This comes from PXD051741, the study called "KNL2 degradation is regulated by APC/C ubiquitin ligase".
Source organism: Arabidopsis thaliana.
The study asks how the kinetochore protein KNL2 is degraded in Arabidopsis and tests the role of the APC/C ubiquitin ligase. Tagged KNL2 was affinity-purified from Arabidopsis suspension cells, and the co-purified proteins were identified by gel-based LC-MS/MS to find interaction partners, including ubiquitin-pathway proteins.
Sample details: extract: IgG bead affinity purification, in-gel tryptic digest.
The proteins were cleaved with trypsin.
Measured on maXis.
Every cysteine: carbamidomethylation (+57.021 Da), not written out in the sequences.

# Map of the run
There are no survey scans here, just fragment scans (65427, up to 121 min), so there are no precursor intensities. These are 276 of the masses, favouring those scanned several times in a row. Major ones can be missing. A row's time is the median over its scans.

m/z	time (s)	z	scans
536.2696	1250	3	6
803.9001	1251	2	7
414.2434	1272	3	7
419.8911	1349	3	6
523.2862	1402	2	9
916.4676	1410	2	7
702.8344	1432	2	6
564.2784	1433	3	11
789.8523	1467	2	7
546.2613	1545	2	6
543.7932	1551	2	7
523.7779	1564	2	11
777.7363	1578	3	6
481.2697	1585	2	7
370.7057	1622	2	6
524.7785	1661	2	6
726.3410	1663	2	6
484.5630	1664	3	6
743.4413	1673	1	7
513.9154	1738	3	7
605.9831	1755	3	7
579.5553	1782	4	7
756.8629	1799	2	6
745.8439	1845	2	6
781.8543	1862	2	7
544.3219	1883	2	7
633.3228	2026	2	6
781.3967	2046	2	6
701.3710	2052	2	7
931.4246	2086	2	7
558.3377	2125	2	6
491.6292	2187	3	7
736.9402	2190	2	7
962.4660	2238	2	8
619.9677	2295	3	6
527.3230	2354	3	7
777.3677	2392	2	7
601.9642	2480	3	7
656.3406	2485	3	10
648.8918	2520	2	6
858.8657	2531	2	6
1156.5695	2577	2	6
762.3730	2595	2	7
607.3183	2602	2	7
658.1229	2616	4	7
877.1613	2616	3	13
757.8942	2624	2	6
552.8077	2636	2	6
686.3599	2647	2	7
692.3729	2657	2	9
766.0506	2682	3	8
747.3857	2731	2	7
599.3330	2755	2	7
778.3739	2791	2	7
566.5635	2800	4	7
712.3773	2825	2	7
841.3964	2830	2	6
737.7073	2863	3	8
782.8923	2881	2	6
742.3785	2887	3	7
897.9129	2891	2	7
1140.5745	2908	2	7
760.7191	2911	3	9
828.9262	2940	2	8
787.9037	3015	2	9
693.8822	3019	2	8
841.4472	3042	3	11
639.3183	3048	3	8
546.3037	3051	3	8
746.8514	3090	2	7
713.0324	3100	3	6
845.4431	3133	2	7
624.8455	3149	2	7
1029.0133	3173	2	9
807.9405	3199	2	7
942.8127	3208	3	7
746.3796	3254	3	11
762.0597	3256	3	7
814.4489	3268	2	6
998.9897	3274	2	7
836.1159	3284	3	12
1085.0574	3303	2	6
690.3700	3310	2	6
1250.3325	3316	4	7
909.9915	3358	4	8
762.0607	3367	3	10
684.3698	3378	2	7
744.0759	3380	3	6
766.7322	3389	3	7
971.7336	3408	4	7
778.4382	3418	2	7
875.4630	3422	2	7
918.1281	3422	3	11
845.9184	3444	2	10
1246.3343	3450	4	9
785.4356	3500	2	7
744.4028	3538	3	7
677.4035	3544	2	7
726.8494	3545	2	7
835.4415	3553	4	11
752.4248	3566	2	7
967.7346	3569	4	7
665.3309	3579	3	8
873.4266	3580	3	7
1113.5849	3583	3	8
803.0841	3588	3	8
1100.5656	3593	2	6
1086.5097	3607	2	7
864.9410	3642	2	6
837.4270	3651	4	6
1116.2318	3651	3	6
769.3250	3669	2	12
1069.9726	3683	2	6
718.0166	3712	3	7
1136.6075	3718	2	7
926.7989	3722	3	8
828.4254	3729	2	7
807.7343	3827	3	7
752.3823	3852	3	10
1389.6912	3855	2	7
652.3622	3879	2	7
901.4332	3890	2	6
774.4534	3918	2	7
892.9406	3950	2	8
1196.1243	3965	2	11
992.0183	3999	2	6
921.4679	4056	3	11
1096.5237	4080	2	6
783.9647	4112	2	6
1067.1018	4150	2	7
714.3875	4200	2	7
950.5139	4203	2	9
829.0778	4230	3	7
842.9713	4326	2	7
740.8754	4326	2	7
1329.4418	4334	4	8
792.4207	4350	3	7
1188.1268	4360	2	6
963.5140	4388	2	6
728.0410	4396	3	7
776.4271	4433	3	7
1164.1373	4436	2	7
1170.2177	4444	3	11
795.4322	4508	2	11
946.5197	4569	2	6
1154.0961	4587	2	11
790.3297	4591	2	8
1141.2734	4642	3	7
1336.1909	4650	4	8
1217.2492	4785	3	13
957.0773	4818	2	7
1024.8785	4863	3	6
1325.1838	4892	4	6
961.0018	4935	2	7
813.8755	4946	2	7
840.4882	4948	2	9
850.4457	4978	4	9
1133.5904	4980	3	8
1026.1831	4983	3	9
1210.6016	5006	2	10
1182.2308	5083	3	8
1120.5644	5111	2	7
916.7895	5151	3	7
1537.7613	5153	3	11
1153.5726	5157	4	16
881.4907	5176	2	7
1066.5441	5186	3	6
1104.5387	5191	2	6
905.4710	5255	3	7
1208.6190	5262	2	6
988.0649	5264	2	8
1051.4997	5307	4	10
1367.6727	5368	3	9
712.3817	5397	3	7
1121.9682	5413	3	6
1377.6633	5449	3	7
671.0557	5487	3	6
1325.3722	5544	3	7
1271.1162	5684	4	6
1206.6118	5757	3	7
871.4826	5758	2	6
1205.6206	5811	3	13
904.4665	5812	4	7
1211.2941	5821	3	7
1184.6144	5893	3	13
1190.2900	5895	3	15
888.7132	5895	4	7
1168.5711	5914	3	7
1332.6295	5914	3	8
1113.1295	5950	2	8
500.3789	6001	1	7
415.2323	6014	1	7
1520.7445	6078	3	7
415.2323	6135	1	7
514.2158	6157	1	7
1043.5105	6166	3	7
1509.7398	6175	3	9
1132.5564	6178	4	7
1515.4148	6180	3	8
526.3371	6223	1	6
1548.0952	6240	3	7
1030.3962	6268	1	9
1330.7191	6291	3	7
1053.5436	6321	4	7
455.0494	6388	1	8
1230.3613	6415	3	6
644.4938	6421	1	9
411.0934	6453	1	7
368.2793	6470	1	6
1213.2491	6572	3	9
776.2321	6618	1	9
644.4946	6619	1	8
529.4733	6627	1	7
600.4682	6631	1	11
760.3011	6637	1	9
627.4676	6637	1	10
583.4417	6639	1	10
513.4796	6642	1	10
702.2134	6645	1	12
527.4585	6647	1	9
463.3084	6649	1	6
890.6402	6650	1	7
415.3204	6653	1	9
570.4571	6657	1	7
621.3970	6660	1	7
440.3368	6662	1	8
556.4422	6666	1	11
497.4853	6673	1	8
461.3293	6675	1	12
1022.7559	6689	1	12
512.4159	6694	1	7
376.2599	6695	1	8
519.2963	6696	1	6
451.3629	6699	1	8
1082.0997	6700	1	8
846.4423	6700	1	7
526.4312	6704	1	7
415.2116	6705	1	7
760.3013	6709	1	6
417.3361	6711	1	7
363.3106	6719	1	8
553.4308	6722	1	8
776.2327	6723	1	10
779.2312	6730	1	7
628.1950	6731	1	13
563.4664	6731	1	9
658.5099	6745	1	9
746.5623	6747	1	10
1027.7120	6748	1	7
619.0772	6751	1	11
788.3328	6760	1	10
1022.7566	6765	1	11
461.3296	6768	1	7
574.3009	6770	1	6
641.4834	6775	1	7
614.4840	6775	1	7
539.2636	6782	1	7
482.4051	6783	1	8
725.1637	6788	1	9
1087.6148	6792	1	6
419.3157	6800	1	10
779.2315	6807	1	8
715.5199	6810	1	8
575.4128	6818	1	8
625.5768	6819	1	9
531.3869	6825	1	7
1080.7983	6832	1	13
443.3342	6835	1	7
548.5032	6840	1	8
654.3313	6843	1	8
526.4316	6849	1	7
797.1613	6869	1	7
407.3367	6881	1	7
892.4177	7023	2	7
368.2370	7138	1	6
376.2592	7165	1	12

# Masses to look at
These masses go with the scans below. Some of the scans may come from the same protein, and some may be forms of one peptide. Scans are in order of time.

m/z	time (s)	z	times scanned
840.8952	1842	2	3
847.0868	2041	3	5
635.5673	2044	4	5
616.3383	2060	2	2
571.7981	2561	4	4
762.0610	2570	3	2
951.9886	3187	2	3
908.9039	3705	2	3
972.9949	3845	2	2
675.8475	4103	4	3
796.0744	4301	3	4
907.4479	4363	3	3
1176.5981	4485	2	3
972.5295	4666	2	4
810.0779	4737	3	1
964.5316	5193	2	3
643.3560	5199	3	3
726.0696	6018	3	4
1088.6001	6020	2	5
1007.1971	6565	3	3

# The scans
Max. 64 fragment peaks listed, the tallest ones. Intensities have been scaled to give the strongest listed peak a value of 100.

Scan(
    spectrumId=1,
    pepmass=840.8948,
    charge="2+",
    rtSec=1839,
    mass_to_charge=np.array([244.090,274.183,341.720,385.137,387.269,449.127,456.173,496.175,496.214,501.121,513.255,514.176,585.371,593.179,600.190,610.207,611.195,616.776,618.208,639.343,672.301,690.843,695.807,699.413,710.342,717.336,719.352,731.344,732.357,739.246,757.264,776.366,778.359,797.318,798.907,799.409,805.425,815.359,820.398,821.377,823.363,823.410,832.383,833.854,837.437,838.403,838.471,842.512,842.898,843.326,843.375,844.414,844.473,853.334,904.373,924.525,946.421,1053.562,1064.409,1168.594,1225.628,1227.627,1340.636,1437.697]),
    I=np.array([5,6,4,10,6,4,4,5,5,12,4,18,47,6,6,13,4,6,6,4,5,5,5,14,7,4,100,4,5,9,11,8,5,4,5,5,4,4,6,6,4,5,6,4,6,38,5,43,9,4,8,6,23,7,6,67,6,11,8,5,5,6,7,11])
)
Best hit: ENPDGDEPQNPTLVR, probability 99%
Matched peaks:
  274.18 y2
  387.27 y3
  585.37 y5
  699.41 y6
  924.53 y8
  1053.56 y9
  1168.59 y10
  1225.63 y11
  1340.64 y12
  1437.70 y13
  719.35 y13++
  776.37 y14++
  244.09 b2
  456.17 b4
  757.26 b7
  710.34 y13-H2O++
  496.18 b5-NH3
  610.21 b6-H2O
  611.20 b6-NH3
  739.25 b7-H2O
  832.38 p-NH3++
  385.14 internal-PDGD
  514.18 internal-PDGDE

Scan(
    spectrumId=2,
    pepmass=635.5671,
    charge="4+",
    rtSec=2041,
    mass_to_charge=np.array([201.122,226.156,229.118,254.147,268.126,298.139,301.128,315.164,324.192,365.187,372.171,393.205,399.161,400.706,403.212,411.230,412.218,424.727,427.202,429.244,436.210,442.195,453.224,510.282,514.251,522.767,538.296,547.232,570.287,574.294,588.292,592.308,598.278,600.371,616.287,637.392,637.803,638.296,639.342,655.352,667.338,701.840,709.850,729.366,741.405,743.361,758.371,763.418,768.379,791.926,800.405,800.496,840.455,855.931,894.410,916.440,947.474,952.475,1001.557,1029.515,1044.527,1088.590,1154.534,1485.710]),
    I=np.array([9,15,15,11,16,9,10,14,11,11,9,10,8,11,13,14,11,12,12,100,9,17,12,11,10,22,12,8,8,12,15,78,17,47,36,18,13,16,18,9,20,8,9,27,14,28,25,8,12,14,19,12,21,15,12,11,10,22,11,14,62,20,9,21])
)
Best hit: EVISDPSTPKPNTEPFAHYPQGK, probability 90%
Matched peaks:
  429.24 y4
  592.31 y5
  729.37 y6
  365.19 y6++
  800.41 y7
  400.71 y7++
  947.47 y8
  1044.53 y9
  522.77 y9++
  637.80 y11++
  1485.71 y13
  743.36 y13++
  855.93 y15++
  229.12 b2
  315.16 y3-NH3
  412.22 y4-NH3
  514.25 y9-NH3++
  324.19 b3-H2O
  201.12 a2
  226.16 internal-PK
  301.13 internal-HY
  442.20 internal-PNTE
  453.22 internal-PFAH
  538.30 internal-PKPNT
  616.29 internal-PFAHY
  667.34 internal-PKPNTE

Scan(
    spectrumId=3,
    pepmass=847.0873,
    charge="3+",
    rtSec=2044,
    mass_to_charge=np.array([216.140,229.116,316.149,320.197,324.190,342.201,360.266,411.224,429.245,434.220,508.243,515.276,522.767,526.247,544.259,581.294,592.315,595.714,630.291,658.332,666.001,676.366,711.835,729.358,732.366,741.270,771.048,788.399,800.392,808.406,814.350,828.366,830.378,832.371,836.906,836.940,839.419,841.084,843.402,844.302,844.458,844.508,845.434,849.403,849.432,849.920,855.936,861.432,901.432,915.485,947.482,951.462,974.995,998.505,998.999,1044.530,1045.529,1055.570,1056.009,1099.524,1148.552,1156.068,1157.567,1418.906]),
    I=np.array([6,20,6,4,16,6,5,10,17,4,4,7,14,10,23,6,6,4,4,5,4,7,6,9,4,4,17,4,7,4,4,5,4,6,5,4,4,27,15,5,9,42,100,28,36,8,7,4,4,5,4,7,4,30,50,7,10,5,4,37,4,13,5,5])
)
Same neutral mass as scan 2, in a different charge state and at about the same time. The peaks in common include scan 2's y4, y5, y6, y7, y8, y9, y9++ and y15++.
Best hit: EVISDPSTPKPNTEPFAHYPQGK, probability 90%
Matched peaks:
  429.25 y4
  592.32 y5
  729.36 y6
  800.39 y7
  947.48 y8
  1044.53 y9
  522.77 y9++
  855.94 y15++
  998.51 y18++
  1099.52 y20++
  1156.07 y21++
  771.05 y21+++
  229.12 b2
  342.20 b3
  544.26 b5
  1056.01 b19++
  324.19 b3-H2O
  411.22 b4-H2O
  526.25 b5-H2O
  861.43 b16-H2O++
  841.08 p-H2O+++
  316.15 internal-ISD
  999.00 y18++ isotope

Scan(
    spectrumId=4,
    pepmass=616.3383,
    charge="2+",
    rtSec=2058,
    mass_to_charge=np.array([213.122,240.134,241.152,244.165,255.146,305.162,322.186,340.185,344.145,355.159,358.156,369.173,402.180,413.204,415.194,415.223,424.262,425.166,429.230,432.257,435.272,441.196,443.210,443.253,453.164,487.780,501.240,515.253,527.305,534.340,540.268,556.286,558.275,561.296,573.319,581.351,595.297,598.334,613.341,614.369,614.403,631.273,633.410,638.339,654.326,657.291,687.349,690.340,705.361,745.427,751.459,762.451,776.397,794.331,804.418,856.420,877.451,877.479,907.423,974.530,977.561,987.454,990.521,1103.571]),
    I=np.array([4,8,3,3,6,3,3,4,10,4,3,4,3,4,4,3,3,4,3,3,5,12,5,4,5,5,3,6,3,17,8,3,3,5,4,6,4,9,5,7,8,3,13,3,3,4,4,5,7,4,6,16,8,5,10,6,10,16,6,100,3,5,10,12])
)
Best hit: KEPDEVVIFR, probability 99%
Matched peaks:
  322.19 y2
  435.27 y3
  534.34 y4
  633.41 y5
  762.45 y6
  877.48 y7
  974.53 y8
  1103.57 y9
  305.16 y2-NH3
  745.43 y6-NH3
  240.13 b2-H2O
  344.15 internal-DEV
  441.20 internal-PDEV
  540.27 internal-PDEVV

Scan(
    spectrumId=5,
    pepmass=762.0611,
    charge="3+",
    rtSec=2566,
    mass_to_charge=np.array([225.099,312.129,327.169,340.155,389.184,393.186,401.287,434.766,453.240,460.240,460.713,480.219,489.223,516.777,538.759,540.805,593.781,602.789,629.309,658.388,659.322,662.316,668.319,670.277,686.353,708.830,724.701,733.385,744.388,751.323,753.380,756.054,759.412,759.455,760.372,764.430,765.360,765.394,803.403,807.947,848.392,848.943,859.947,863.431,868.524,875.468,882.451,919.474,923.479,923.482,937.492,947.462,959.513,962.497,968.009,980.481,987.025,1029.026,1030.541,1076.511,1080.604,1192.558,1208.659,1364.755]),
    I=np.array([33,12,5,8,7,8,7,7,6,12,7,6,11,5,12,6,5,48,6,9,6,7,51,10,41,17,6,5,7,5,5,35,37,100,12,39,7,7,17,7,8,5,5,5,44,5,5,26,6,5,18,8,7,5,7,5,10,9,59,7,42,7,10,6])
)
Best hit: SHSVSGDLHGVQPDPIAADILR, probability 99%
Matched peaks:
  401.29 y3
  658.39 y6
  868.52 y8
  434.77 y8++
  1080.60 y10
  540.81 y10++
  1208.66 y11
  1364.76 y13
  807.95 y15++
  937.49 y18++
  987.03 y19++
  1030.54 y20++
  225.10 b2
  312.13 b3
  670.28 b7
  460.71 b9++
  489.22 b10++
  1076.51 b11
  538.76 b11++
  602.79 b12++
  708.83 b14++
  393.19 b4-H2O
  480.22 b5-H2O
  593.78 b12-H2O++
  756.05 p-H2O+++

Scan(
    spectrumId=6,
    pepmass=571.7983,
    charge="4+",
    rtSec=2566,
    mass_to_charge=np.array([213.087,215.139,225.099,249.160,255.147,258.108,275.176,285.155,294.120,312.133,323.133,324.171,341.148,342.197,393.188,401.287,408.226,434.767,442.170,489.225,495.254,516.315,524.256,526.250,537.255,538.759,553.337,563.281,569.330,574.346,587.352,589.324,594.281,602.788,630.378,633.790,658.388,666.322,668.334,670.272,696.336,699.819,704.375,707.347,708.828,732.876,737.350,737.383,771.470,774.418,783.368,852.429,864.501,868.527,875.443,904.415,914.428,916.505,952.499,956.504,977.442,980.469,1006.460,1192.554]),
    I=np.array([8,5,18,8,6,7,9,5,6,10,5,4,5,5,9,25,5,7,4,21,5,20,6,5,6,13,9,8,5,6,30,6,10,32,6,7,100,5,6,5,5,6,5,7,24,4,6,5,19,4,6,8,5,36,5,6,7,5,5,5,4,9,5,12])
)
The same neutral mass as scan 5, at another charge and at about the same time. The peaks in common include that scan's b10++, b11++, b12++, b14++, y3, y6, y8 and y8++.
Best hit: SHSVSGDLHGVQPDPIAADILR, probability 99%
Matched peaks:
  401.29 y3
  516.32 y4
  587.35 y5
  658.39 y6
  771.47 y7
  868.53 y8
  434.77 y8++
  225.10 b2
  312.13 b3
  670.27 b7
  783.37 b8
  977.44 b10
  489.23 b10++
  538.76 b11++
  602.79 b12++
  708.83 b14++
  666.32 b20+++
  294.12 b3-H2O
  393.19 b4-H2O
  594.28 b12-NH3++
  699.82 b14-H2O++
  213.09 internal-PD
  258.11 internal-AAD
  285.16 internal-GVQ
  341.15 internal-QPD

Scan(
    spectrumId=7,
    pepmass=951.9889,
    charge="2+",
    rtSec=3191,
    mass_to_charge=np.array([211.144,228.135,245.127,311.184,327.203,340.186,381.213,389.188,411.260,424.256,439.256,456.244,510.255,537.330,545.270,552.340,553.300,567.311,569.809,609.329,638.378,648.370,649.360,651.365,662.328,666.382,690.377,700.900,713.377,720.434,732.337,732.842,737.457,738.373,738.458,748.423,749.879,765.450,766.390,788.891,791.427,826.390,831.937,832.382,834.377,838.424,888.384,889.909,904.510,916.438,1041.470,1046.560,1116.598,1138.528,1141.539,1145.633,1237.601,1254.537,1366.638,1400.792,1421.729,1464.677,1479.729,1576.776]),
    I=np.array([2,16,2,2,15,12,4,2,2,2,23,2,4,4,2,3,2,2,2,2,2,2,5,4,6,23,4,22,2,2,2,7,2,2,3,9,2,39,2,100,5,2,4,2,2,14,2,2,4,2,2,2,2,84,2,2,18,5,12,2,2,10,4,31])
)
Best hit: LNVPLEVPTSDEVEAYK, probability 99%
Matched peaks:
  381.21 y3
  510.26 y4
  609.33 y5
  738.37 y6
  1041.47 y9
  1138.53 y10
  1237.60 y11
  1366.64 y12
  1479.73 y13
  1576.78 y14
  788.89 y14++
  838.42 y15++
  228.14 b2
  327.20 b3
  424.26 b4
  666.38 b6
  765.45 b7
  648.37 b6-H2O
  649.36 b6-NH3
  748.42 b7-NH3
  737.46 a7
  211.14 internal-PL
  340.19 internal-PLE
  439.26 internal-VPLE

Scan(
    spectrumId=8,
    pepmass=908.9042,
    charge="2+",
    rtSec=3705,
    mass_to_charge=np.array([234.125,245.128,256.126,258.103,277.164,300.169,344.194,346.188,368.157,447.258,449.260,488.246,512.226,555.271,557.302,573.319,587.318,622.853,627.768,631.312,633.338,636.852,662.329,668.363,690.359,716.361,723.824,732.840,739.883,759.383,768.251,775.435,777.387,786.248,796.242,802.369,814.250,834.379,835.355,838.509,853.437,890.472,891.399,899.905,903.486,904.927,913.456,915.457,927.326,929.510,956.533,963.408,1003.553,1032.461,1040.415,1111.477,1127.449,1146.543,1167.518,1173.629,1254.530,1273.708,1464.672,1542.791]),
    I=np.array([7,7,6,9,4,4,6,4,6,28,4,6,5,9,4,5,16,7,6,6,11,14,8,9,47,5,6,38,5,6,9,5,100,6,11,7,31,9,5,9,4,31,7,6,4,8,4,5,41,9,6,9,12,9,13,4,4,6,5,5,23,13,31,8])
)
Best hit: none found

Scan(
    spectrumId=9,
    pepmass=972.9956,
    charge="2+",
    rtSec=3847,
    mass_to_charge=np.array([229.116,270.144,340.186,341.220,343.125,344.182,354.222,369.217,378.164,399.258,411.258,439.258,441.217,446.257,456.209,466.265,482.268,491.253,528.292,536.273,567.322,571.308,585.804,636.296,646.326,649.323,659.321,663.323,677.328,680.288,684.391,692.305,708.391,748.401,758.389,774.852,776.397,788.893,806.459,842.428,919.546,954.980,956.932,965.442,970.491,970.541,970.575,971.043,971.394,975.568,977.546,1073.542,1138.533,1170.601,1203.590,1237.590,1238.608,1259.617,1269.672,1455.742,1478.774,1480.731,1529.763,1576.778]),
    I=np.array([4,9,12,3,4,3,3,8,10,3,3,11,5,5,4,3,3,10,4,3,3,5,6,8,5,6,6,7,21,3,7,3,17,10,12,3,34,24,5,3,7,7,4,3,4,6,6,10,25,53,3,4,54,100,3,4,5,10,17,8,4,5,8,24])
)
Best hit: (+42.01)-LNVPLEVPTSDEVEAYK, probability 40%; else other, probability 60%
Matched peaks:
  1138.53 y10
  1237.59 y11
  1576.78 y14
  788.89 y14++
  270.14 b2
  369.22 b3
  466.27 b4
  708.39 b6
  341.22 a3
  340.19 internal-PLE
  439.26 internal-VPLE

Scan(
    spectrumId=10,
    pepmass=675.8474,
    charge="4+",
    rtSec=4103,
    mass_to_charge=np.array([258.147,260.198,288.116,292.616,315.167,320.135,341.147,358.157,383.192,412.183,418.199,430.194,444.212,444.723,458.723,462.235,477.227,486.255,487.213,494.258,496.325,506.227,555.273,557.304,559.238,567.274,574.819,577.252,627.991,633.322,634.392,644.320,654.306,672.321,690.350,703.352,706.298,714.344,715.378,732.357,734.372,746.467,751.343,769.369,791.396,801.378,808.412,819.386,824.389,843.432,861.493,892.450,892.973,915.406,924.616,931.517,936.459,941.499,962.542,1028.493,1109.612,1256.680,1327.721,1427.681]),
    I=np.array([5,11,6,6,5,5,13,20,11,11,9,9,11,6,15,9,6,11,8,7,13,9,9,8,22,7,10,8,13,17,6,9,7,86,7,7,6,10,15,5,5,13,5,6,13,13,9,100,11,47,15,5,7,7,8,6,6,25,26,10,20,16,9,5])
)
Best hit: DAKEDLFPVADATAFFTDLHHVLK, probability 99%
Matched peaks:
  260.20 y2
  496.33 y4
  746.47 y6
  861.49 y7
  962.54 y8
  1109.61 y9
  1256.68 y10
  1327.72 y11
  843.43 y15++
  892.97 y16++
  941.50 y17++
  627.99 y17+++
  315.17 b3
  444.21 b4
  559.24 b5
  672.32 b6
  819.39 b7
  458.72 b8++
  654.31 b6-H2O
  801.38 b7-H2O
  1427.68 b14-NH3
  714.34 b14-NH3++
  791.40 a7
  258.15 internal-KE
  383.19 internal-PVAD
  486.26 internal-KEDL

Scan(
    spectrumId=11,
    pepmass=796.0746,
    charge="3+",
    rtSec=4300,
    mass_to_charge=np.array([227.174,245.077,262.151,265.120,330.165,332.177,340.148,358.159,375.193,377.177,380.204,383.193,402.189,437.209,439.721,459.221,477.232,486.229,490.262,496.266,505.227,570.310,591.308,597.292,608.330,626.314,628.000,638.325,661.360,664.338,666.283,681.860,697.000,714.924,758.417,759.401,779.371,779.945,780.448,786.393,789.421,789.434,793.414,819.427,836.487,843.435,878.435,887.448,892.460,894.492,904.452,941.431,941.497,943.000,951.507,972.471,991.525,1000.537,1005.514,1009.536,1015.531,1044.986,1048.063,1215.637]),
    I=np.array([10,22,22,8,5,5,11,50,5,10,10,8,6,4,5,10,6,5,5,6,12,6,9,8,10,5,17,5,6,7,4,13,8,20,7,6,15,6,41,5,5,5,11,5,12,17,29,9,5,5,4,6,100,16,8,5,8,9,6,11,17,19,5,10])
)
Relative to scan 10, the neutral mass is about 314.16 Da lighter. The peaks in common include that scan's y15++ and y17++. Moved by the same mass: that scan's b5 to 245.08 (b2 here), b6 to 358.16 (b3 here), b7 to 505.23 (b4 here).
Best hit: EDLFPVADATAFFTDLHHVLK, probability 60%; else other, probability 40%
Matched peaks:
  843.44 y15++
  941.50 y17++
  245.08 b2
  358.16 b3
  505.23 b4
  340.15 b3-H2O
  330.17 a3
  477.23 a4
  383.19 internal-PVAD

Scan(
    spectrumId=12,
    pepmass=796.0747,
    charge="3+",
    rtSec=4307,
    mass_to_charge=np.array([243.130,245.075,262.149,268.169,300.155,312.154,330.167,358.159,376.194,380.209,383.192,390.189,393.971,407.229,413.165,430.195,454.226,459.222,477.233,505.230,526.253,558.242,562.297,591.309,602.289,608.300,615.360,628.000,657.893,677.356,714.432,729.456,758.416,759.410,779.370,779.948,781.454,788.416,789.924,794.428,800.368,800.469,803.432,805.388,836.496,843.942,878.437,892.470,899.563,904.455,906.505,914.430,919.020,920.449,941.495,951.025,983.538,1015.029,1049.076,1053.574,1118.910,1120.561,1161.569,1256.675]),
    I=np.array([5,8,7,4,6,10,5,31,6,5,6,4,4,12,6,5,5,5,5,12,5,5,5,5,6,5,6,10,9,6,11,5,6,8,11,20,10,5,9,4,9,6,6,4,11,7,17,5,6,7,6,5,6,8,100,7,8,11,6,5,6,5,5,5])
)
Compared with scan 10, the neutral mass is about 314.16 Da lighter. The peaks in common include that scan's y10 and y17++. Moved by the same mass: scan 10's b5 to 245.08 (b2 here), b6 to 358.16 (b3 here), b7 to 505.23 (b4 here).
Best hit: EDLFPVADATAFFTDLHHVLK, probability 90%
Matched peaks:
  1256.68 y10
  941.50 y17++
  1015.03 y18++
  245.08 b2
  358.16 b3
  505.23 b4
  602.29 b5
  1120.56 b20++
  330.17 a3
  477.23 a4
  383.19 internal-PVAD
  454.23 internal-PVADA

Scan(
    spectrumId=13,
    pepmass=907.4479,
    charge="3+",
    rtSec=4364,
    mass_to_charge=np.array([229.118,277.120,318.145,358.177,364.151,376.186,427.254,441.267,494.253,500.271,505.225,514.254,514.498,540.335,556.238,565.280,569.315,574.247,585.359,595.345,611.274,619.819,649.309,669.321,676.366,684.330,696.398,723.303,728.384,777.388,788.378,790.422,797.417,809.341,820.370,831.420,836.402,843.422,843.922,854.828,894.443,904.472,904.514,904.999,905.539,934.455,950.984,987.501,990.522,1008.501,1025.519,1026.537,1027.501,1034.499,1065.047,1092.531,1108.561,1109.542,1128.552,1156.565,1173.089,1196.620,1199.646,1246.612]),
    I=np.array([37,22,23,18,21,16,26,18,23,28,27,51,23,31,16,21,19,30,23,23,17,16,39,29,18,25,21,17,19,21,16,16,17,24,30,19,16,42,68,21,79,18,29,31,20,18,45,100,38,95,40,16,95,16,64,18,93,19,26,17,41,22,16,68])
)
Best hit: EVFESLDLTGYDLNVDLLDVHADK, probability 99%
Matched peaks:
  569.32 y5
  684.33 y6
  797.42 y7
  1025.52 y9
  619.82 y11++
  676.37 y12++
  843.92 y15++
  894.44 y16++
  950.98 y17++
  1008.50 y18++
  1065.05 y19++
  1108.56 y20++
  1173.09 y21++
  1246.61 y22++
  229.12 b2
  376.19 b3
  505.23 b4
  820.37 b7
  1034.50 b9
  358.18 b3-H2O
  574.25 b5-H2O
  277.12 internal-FE
  364.15 internal-FES
  441.27 internal-VDLL

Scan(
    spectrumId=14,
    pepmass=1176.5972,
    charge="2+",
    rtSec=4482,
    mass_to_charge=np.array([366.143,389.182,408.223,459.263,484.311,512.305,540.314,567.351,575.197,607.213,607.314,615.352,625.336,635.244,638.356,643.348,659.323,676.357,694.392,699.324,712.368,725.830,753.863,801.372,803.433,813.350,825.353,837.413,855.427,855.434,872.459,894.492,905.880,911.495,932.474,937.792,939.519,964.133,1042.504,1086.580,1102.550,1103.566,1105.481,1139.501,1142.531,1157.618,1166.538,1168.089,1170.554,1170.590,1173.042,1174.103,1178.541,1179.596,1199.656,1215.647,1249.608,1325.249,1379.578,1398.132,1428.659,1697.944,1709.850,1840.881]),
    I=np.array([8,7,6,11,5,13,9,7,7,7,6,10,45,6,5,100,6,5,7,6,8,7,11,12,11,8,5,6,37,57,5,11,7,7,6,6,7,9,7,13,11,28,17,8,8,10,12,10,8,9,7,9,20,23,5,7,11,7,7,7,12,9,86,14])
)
Best hit: no peptide assigned

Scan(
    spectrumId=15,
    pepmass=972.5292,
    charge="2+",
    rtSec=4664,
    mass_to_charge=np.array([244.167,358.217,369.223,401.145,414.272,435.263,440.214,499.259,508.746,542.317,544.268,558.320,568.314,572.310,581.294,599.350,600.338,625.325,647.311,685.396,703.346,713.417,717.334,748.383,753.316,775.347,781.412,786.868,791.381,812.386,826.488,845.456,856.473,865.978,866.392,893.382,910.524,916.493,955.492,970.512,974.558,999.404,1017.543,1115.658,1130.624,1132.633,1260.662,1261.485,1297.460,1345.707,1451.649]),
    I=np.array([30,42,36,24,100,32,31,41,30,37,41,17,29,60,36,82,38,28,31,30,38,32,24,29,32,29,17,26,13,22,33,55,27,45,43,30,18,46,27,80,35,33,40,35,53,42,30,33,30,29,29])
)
Best hit: DVPFLIELTAM(+15.99)VGQPGLK, probability 90%
Matched peaks:
  414.27 y4
  599.35 y6
  845.46 y8
  916.49 y9
  1017.54 y10
  1130.62 y11
  572.31 b5
  685.40 b6
  1345.71 b12
  856.47 y16-H2O++
  600.34 internal-PFLIE

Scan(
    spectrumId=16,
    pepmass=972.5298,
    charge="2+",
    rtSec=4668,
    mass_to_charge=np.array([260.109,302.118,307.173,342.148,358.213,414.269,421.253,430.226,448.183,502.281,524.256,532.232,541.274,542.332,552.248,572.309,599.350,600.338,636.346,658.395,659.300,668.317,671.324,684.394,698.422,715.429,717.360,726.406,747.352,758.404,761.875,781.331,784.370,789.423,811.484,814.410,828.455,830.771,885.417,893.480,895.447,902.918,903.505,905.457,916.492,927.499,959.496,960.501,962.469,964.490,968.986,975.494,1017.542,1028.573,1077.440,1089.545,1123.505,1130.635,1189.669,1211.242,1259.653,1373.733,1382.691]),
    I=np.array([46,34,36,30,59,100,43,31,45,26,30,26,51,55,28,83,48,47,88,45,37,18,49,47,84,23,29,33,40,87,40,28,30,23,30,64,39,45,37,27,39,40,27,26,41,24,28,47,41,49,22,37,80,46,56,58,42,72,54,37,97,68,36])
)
Same precursor as scan 15 and at about the same time. The peaks in common include that scan's b5, y4, y6, y9, y10 and y11.
Best hit: DVPFLIELTAM(+15.99)VGQPGLK, probability 99%
Matched peaks:
  414.27 y4
  542.33 y5
  599.35 y6
  698.42 y7
  916.49 y9
  1017.54 y10
  1130.64 y11
  1259.65 y12
  572.31 b5
  1028.57 b9
  358.21 internal-PFL
  600.34 internal-PFLIE

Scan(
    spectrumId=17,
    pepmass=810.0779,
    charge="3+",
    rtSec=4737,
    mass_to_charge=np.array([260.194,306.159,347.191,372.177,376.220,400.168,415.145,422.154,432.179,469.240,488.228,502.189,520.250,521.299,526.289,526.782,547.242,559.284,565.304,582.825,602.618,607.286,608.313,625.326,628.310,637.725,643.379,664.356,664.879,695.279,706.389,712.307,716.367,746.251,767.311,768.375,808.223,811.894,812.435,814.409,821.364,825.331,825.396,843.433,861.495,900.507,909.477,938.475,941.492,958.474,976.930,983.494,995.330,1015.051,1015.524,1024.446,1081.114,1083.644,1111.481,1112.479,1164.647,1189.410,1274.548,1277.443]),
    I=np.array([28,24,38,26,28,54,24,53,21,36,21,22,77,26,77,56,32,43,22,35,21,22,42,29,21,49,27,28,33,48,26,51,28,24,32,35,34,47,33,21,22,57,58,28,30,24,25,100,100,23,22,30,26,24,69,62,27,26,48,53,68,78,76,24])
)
Best hit: (+42.01)-EDLFPVADATAFFTDLHHVLK, probability 40%; else other, probability 60%
Matched peaks:
  260.19 y2
  861.50 y7
  664.36 y11++
  843.43 y15++
  941.49 y17++
  400.17 b3
  547.24 b4
  814.41 b7
  372.18 a3

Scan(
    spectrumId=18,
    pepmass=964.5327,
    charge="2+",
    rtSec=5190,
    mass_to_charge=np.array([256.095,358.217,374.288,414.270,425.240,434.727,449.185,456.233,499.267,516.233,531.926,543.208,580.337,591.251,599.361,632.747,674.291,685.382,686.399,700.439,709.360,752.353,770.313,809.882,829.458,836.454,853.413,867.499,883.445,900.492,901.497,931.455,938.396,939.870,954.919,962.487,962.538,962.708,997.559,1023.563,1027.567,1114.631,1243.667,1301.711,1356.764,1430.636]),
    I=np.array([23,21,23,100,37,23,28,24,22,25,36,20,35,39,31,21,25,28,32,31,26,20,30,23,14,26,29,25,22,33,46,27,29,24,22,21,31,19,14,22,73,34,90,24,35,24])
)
Relative to scan 15, the neutral mass is about 15.99 Da lighter. Recurring here: scan 15's b6, y4 and y6. Shifted by that mass: scan 15's y8 to 829.46, y9 to 900.49, y11 to 1114.63.
Best hit: DVPFLIELTAMVGQPGLK, probability 90%
Matched peaks:
  414.27 y4
  599.36 y6
  829.46 y8
  900.49 y9
  1114.63 y11
  1243.67 y12
  1356.76 y13
  685.38 b6

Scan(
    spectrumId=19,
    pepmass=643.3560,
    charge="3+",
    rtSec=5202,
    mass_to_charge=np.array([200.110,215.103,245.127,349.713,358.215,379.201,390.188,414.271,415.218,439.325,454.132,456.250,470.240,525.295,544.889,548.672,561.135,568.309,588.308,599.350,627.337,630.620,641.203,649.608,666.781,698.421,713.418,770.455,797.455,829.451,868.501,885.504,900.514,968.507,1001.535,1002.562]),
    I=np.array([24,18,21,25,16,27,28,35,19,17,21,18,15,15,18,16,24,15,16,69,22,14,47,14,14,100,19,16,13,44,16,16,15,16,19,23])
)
Same neutral mass as scan 18, in a different charge state and at about the same time. The peaks in common include that scan's y4, y6 and y8.
Best hit: DVPFLIELTAMVGQPGLK, probability 90%
Matched peaks:
  414.27 y4
  599.35 y6
  698.42 y7
  349.71 y7++
  829.45 y8
  1001.54 y10
  215.10 b2
  525.30 y5-NH3
  358.22 internal-PFL
  415.22 internal-ELTA

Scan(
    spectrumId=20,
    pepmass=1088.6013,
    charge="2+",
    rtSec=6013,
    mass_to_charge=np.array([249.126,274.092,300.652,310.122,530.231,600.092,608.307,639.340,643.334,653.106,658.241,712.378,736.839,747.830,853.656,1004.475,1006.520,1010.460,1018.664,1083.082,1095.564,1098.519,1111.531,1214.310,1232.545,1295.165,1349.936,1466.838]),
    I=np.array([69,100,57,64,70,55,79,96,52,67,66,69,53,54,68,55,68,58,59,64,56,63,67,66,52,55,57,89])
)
Best hit: TPTPEIAPLFFEALELLFK, probability 60%; else other, probability 40%
Matched peaks:
  1466.84 y12
  639.34 b6

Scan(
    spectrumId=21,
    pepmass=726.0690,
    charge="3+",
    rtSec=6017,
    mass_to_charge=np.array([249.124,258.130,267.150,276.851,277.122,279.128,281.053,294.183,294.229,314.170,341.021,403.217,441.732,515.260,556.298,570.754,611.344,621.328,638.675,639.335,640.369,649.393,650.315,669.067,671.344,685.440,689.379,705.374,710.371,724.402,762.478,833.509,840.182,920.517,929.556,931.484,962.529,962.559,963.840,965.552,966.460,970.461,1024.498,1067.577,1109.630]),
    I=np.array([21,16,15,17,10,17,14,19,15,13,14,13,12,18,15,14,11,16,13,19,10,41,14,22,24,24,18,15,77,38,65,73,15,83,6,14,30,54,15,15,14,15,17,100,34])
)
Best hit: TPTPEIAPLFFEALELLFK, probability 99%
Matched peaks:
  294.18 y2
  649.39 y5
  762.48 y6
  833.51 y7
  962.56 y8
  1109.63 y9
  639.34 b6
  710.37 b7
  920.52 b9
  1067.58 b10
  621.33 b6-H2O
  611.34 a6
  314.17 internal-EIA

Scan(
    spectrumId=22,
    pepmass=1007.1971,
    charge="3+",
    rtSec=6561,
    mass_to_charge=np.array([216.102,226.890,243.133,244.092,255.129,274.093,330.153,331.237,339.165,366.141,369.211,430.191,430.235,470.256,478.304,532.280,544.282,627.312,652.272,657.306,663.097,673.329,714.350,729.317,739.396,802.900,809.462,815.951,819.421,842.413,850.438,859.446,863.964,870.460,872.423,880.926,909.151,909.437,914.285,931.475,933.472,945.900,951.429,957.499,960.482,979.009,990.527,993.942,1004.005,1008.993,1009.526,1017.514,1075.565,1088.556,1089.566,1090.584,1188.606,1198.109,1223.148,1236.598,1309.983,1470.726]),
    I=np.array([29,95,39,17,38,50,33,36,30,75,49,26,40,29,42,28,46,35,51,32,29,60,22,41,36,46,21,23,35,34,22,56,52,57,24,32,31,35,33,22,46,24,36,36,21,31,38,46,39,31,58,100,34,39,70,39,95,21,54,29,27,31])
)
Best hit: EFPGITITSVESTIELLTAFNMFFIAK, probability 90%
Matched peaks:
  331.24 y3
  478.30 y4
  870.46 y7
  1017.51 y8
  1088.56 y9
  544.28 b5
  859.45 b8
  739.40 y6-NH3
  979.01 y17-H2O++
  627.31 b6-H2O

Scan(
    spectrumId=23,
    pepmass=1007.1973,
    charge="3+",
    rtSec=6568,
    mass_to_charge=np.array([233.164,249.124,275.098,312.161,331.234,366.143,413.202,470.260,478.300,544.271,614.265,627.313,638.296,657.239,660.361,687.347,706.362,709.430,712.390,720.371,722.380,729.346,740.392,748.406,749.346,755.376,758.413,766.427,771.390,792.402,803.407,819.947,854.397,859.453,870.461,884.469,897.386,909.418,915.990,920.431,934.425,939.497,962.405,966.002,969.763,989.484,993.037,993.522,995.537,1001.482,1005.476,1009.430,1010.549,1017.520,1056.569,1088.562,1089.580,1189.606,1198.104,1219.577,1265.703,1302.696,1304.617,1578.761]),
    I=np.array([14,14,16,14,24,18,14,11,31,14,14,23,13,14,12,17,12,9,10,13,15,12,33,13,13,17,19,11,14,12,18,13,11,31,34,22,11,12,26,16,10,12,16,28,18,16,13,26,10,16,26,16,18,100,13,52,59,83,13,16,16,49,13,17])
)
Same precursor as scan 22 and at about the same time. Recurring here: that scan's b5, b8, y3, y4, y7, y8 and y9.
Best hit: EFPGITITSVESTIELLTAFNMFFIAK, probability 90%
Matched peaks:
  331.23 y3
  478.30 y4
  870.46 y7
  1017.52 y8
  1088.56 y9
  1189.61 y10
  1302.70 y11
  544.27 b5
  758.41 b7
  859.45 b8
  627.31 b6-H2O
  740.39 b7-H2O
  249.12 a2

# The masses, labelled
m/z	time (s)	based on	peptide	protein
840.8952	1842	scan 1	ENPDGDEPQNPTLVR	AMPD
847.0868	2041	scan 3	EVISDPSTPKPNTEPFAHYPQGK	AMPD
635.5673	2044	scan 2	EVISDPSTPKPNTEPFAHYPQGK	AMPD
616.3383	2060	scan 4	KEPDEVVIFR	AMPD
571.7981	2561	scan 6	SHSVSGDLHGVQPDPIAADILR	AMPD
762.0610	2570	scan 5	SHSVSGDLHGVQPDPIAADILR	AMPD
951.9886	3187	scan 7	LNVPLEVPTSDEVEAYK	AMPD
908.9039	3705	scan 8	not assigned	-
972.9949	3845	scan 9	(+42.01)-LNVPLEVPTSDEVEAYK (only a guess)	AMPD, if the peptide is right
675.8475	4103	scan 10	DAKEDLFPVADATAFFTDLHHVLK	AMPD
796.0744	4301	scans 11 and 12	EDLFPVADATAFFTDLHHVLK	AMPD
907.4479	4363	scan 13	EVFESLDLTGYDLNVDLLDVHADK	AMPD
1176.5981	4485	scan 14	not assigned	-
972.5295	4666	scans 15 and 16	DVPFLIELTAM(+15.99)VGQPGLK	BETAB-AD
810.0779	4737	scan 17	(+42.01)-EDLFPVADATAFFTDLHHVLK (only a guess)	AMPD, if the peptide is right
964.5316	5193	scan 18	DVPFLIELTAMVGQPGLK	BETAB-AD
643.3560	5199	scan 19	DVPFLIELTAMVGQPGLK	BETAB-AD
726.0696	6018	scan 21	TPTPEIAPLFFEALELLFK	BETAB-AD
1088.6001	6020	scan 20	TPTPEIAPLFFEALELLFK (uncertain)	BETAB-AD, if the peptide is right
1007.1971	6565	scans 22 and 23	EFPGITITSVESTIELLTAFNMFFIAK	BETAB-AD

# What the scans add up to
- Scans 1, 2, 3, 4, 5, 6, 7, 10, 12 and 13: 8 peptides of AMP deaminase (AMPD, O80452). These scans cover residues 43-57, 201-222, 233-249, 273-295, 314-337, 413-422 and 431-454 of its 839 residues. Scans 9, 11 and 17 may belong here too.
- Scans 15, 16, 18, 19, 21, 22 and 23: 3 peptides of Beta-adaptin-like protein B (BETAB-AD, Q9SUS3). These scans cover residues 809-835, 853-870 and 875-893 of its 894 residues. Scan 20 may belong here too.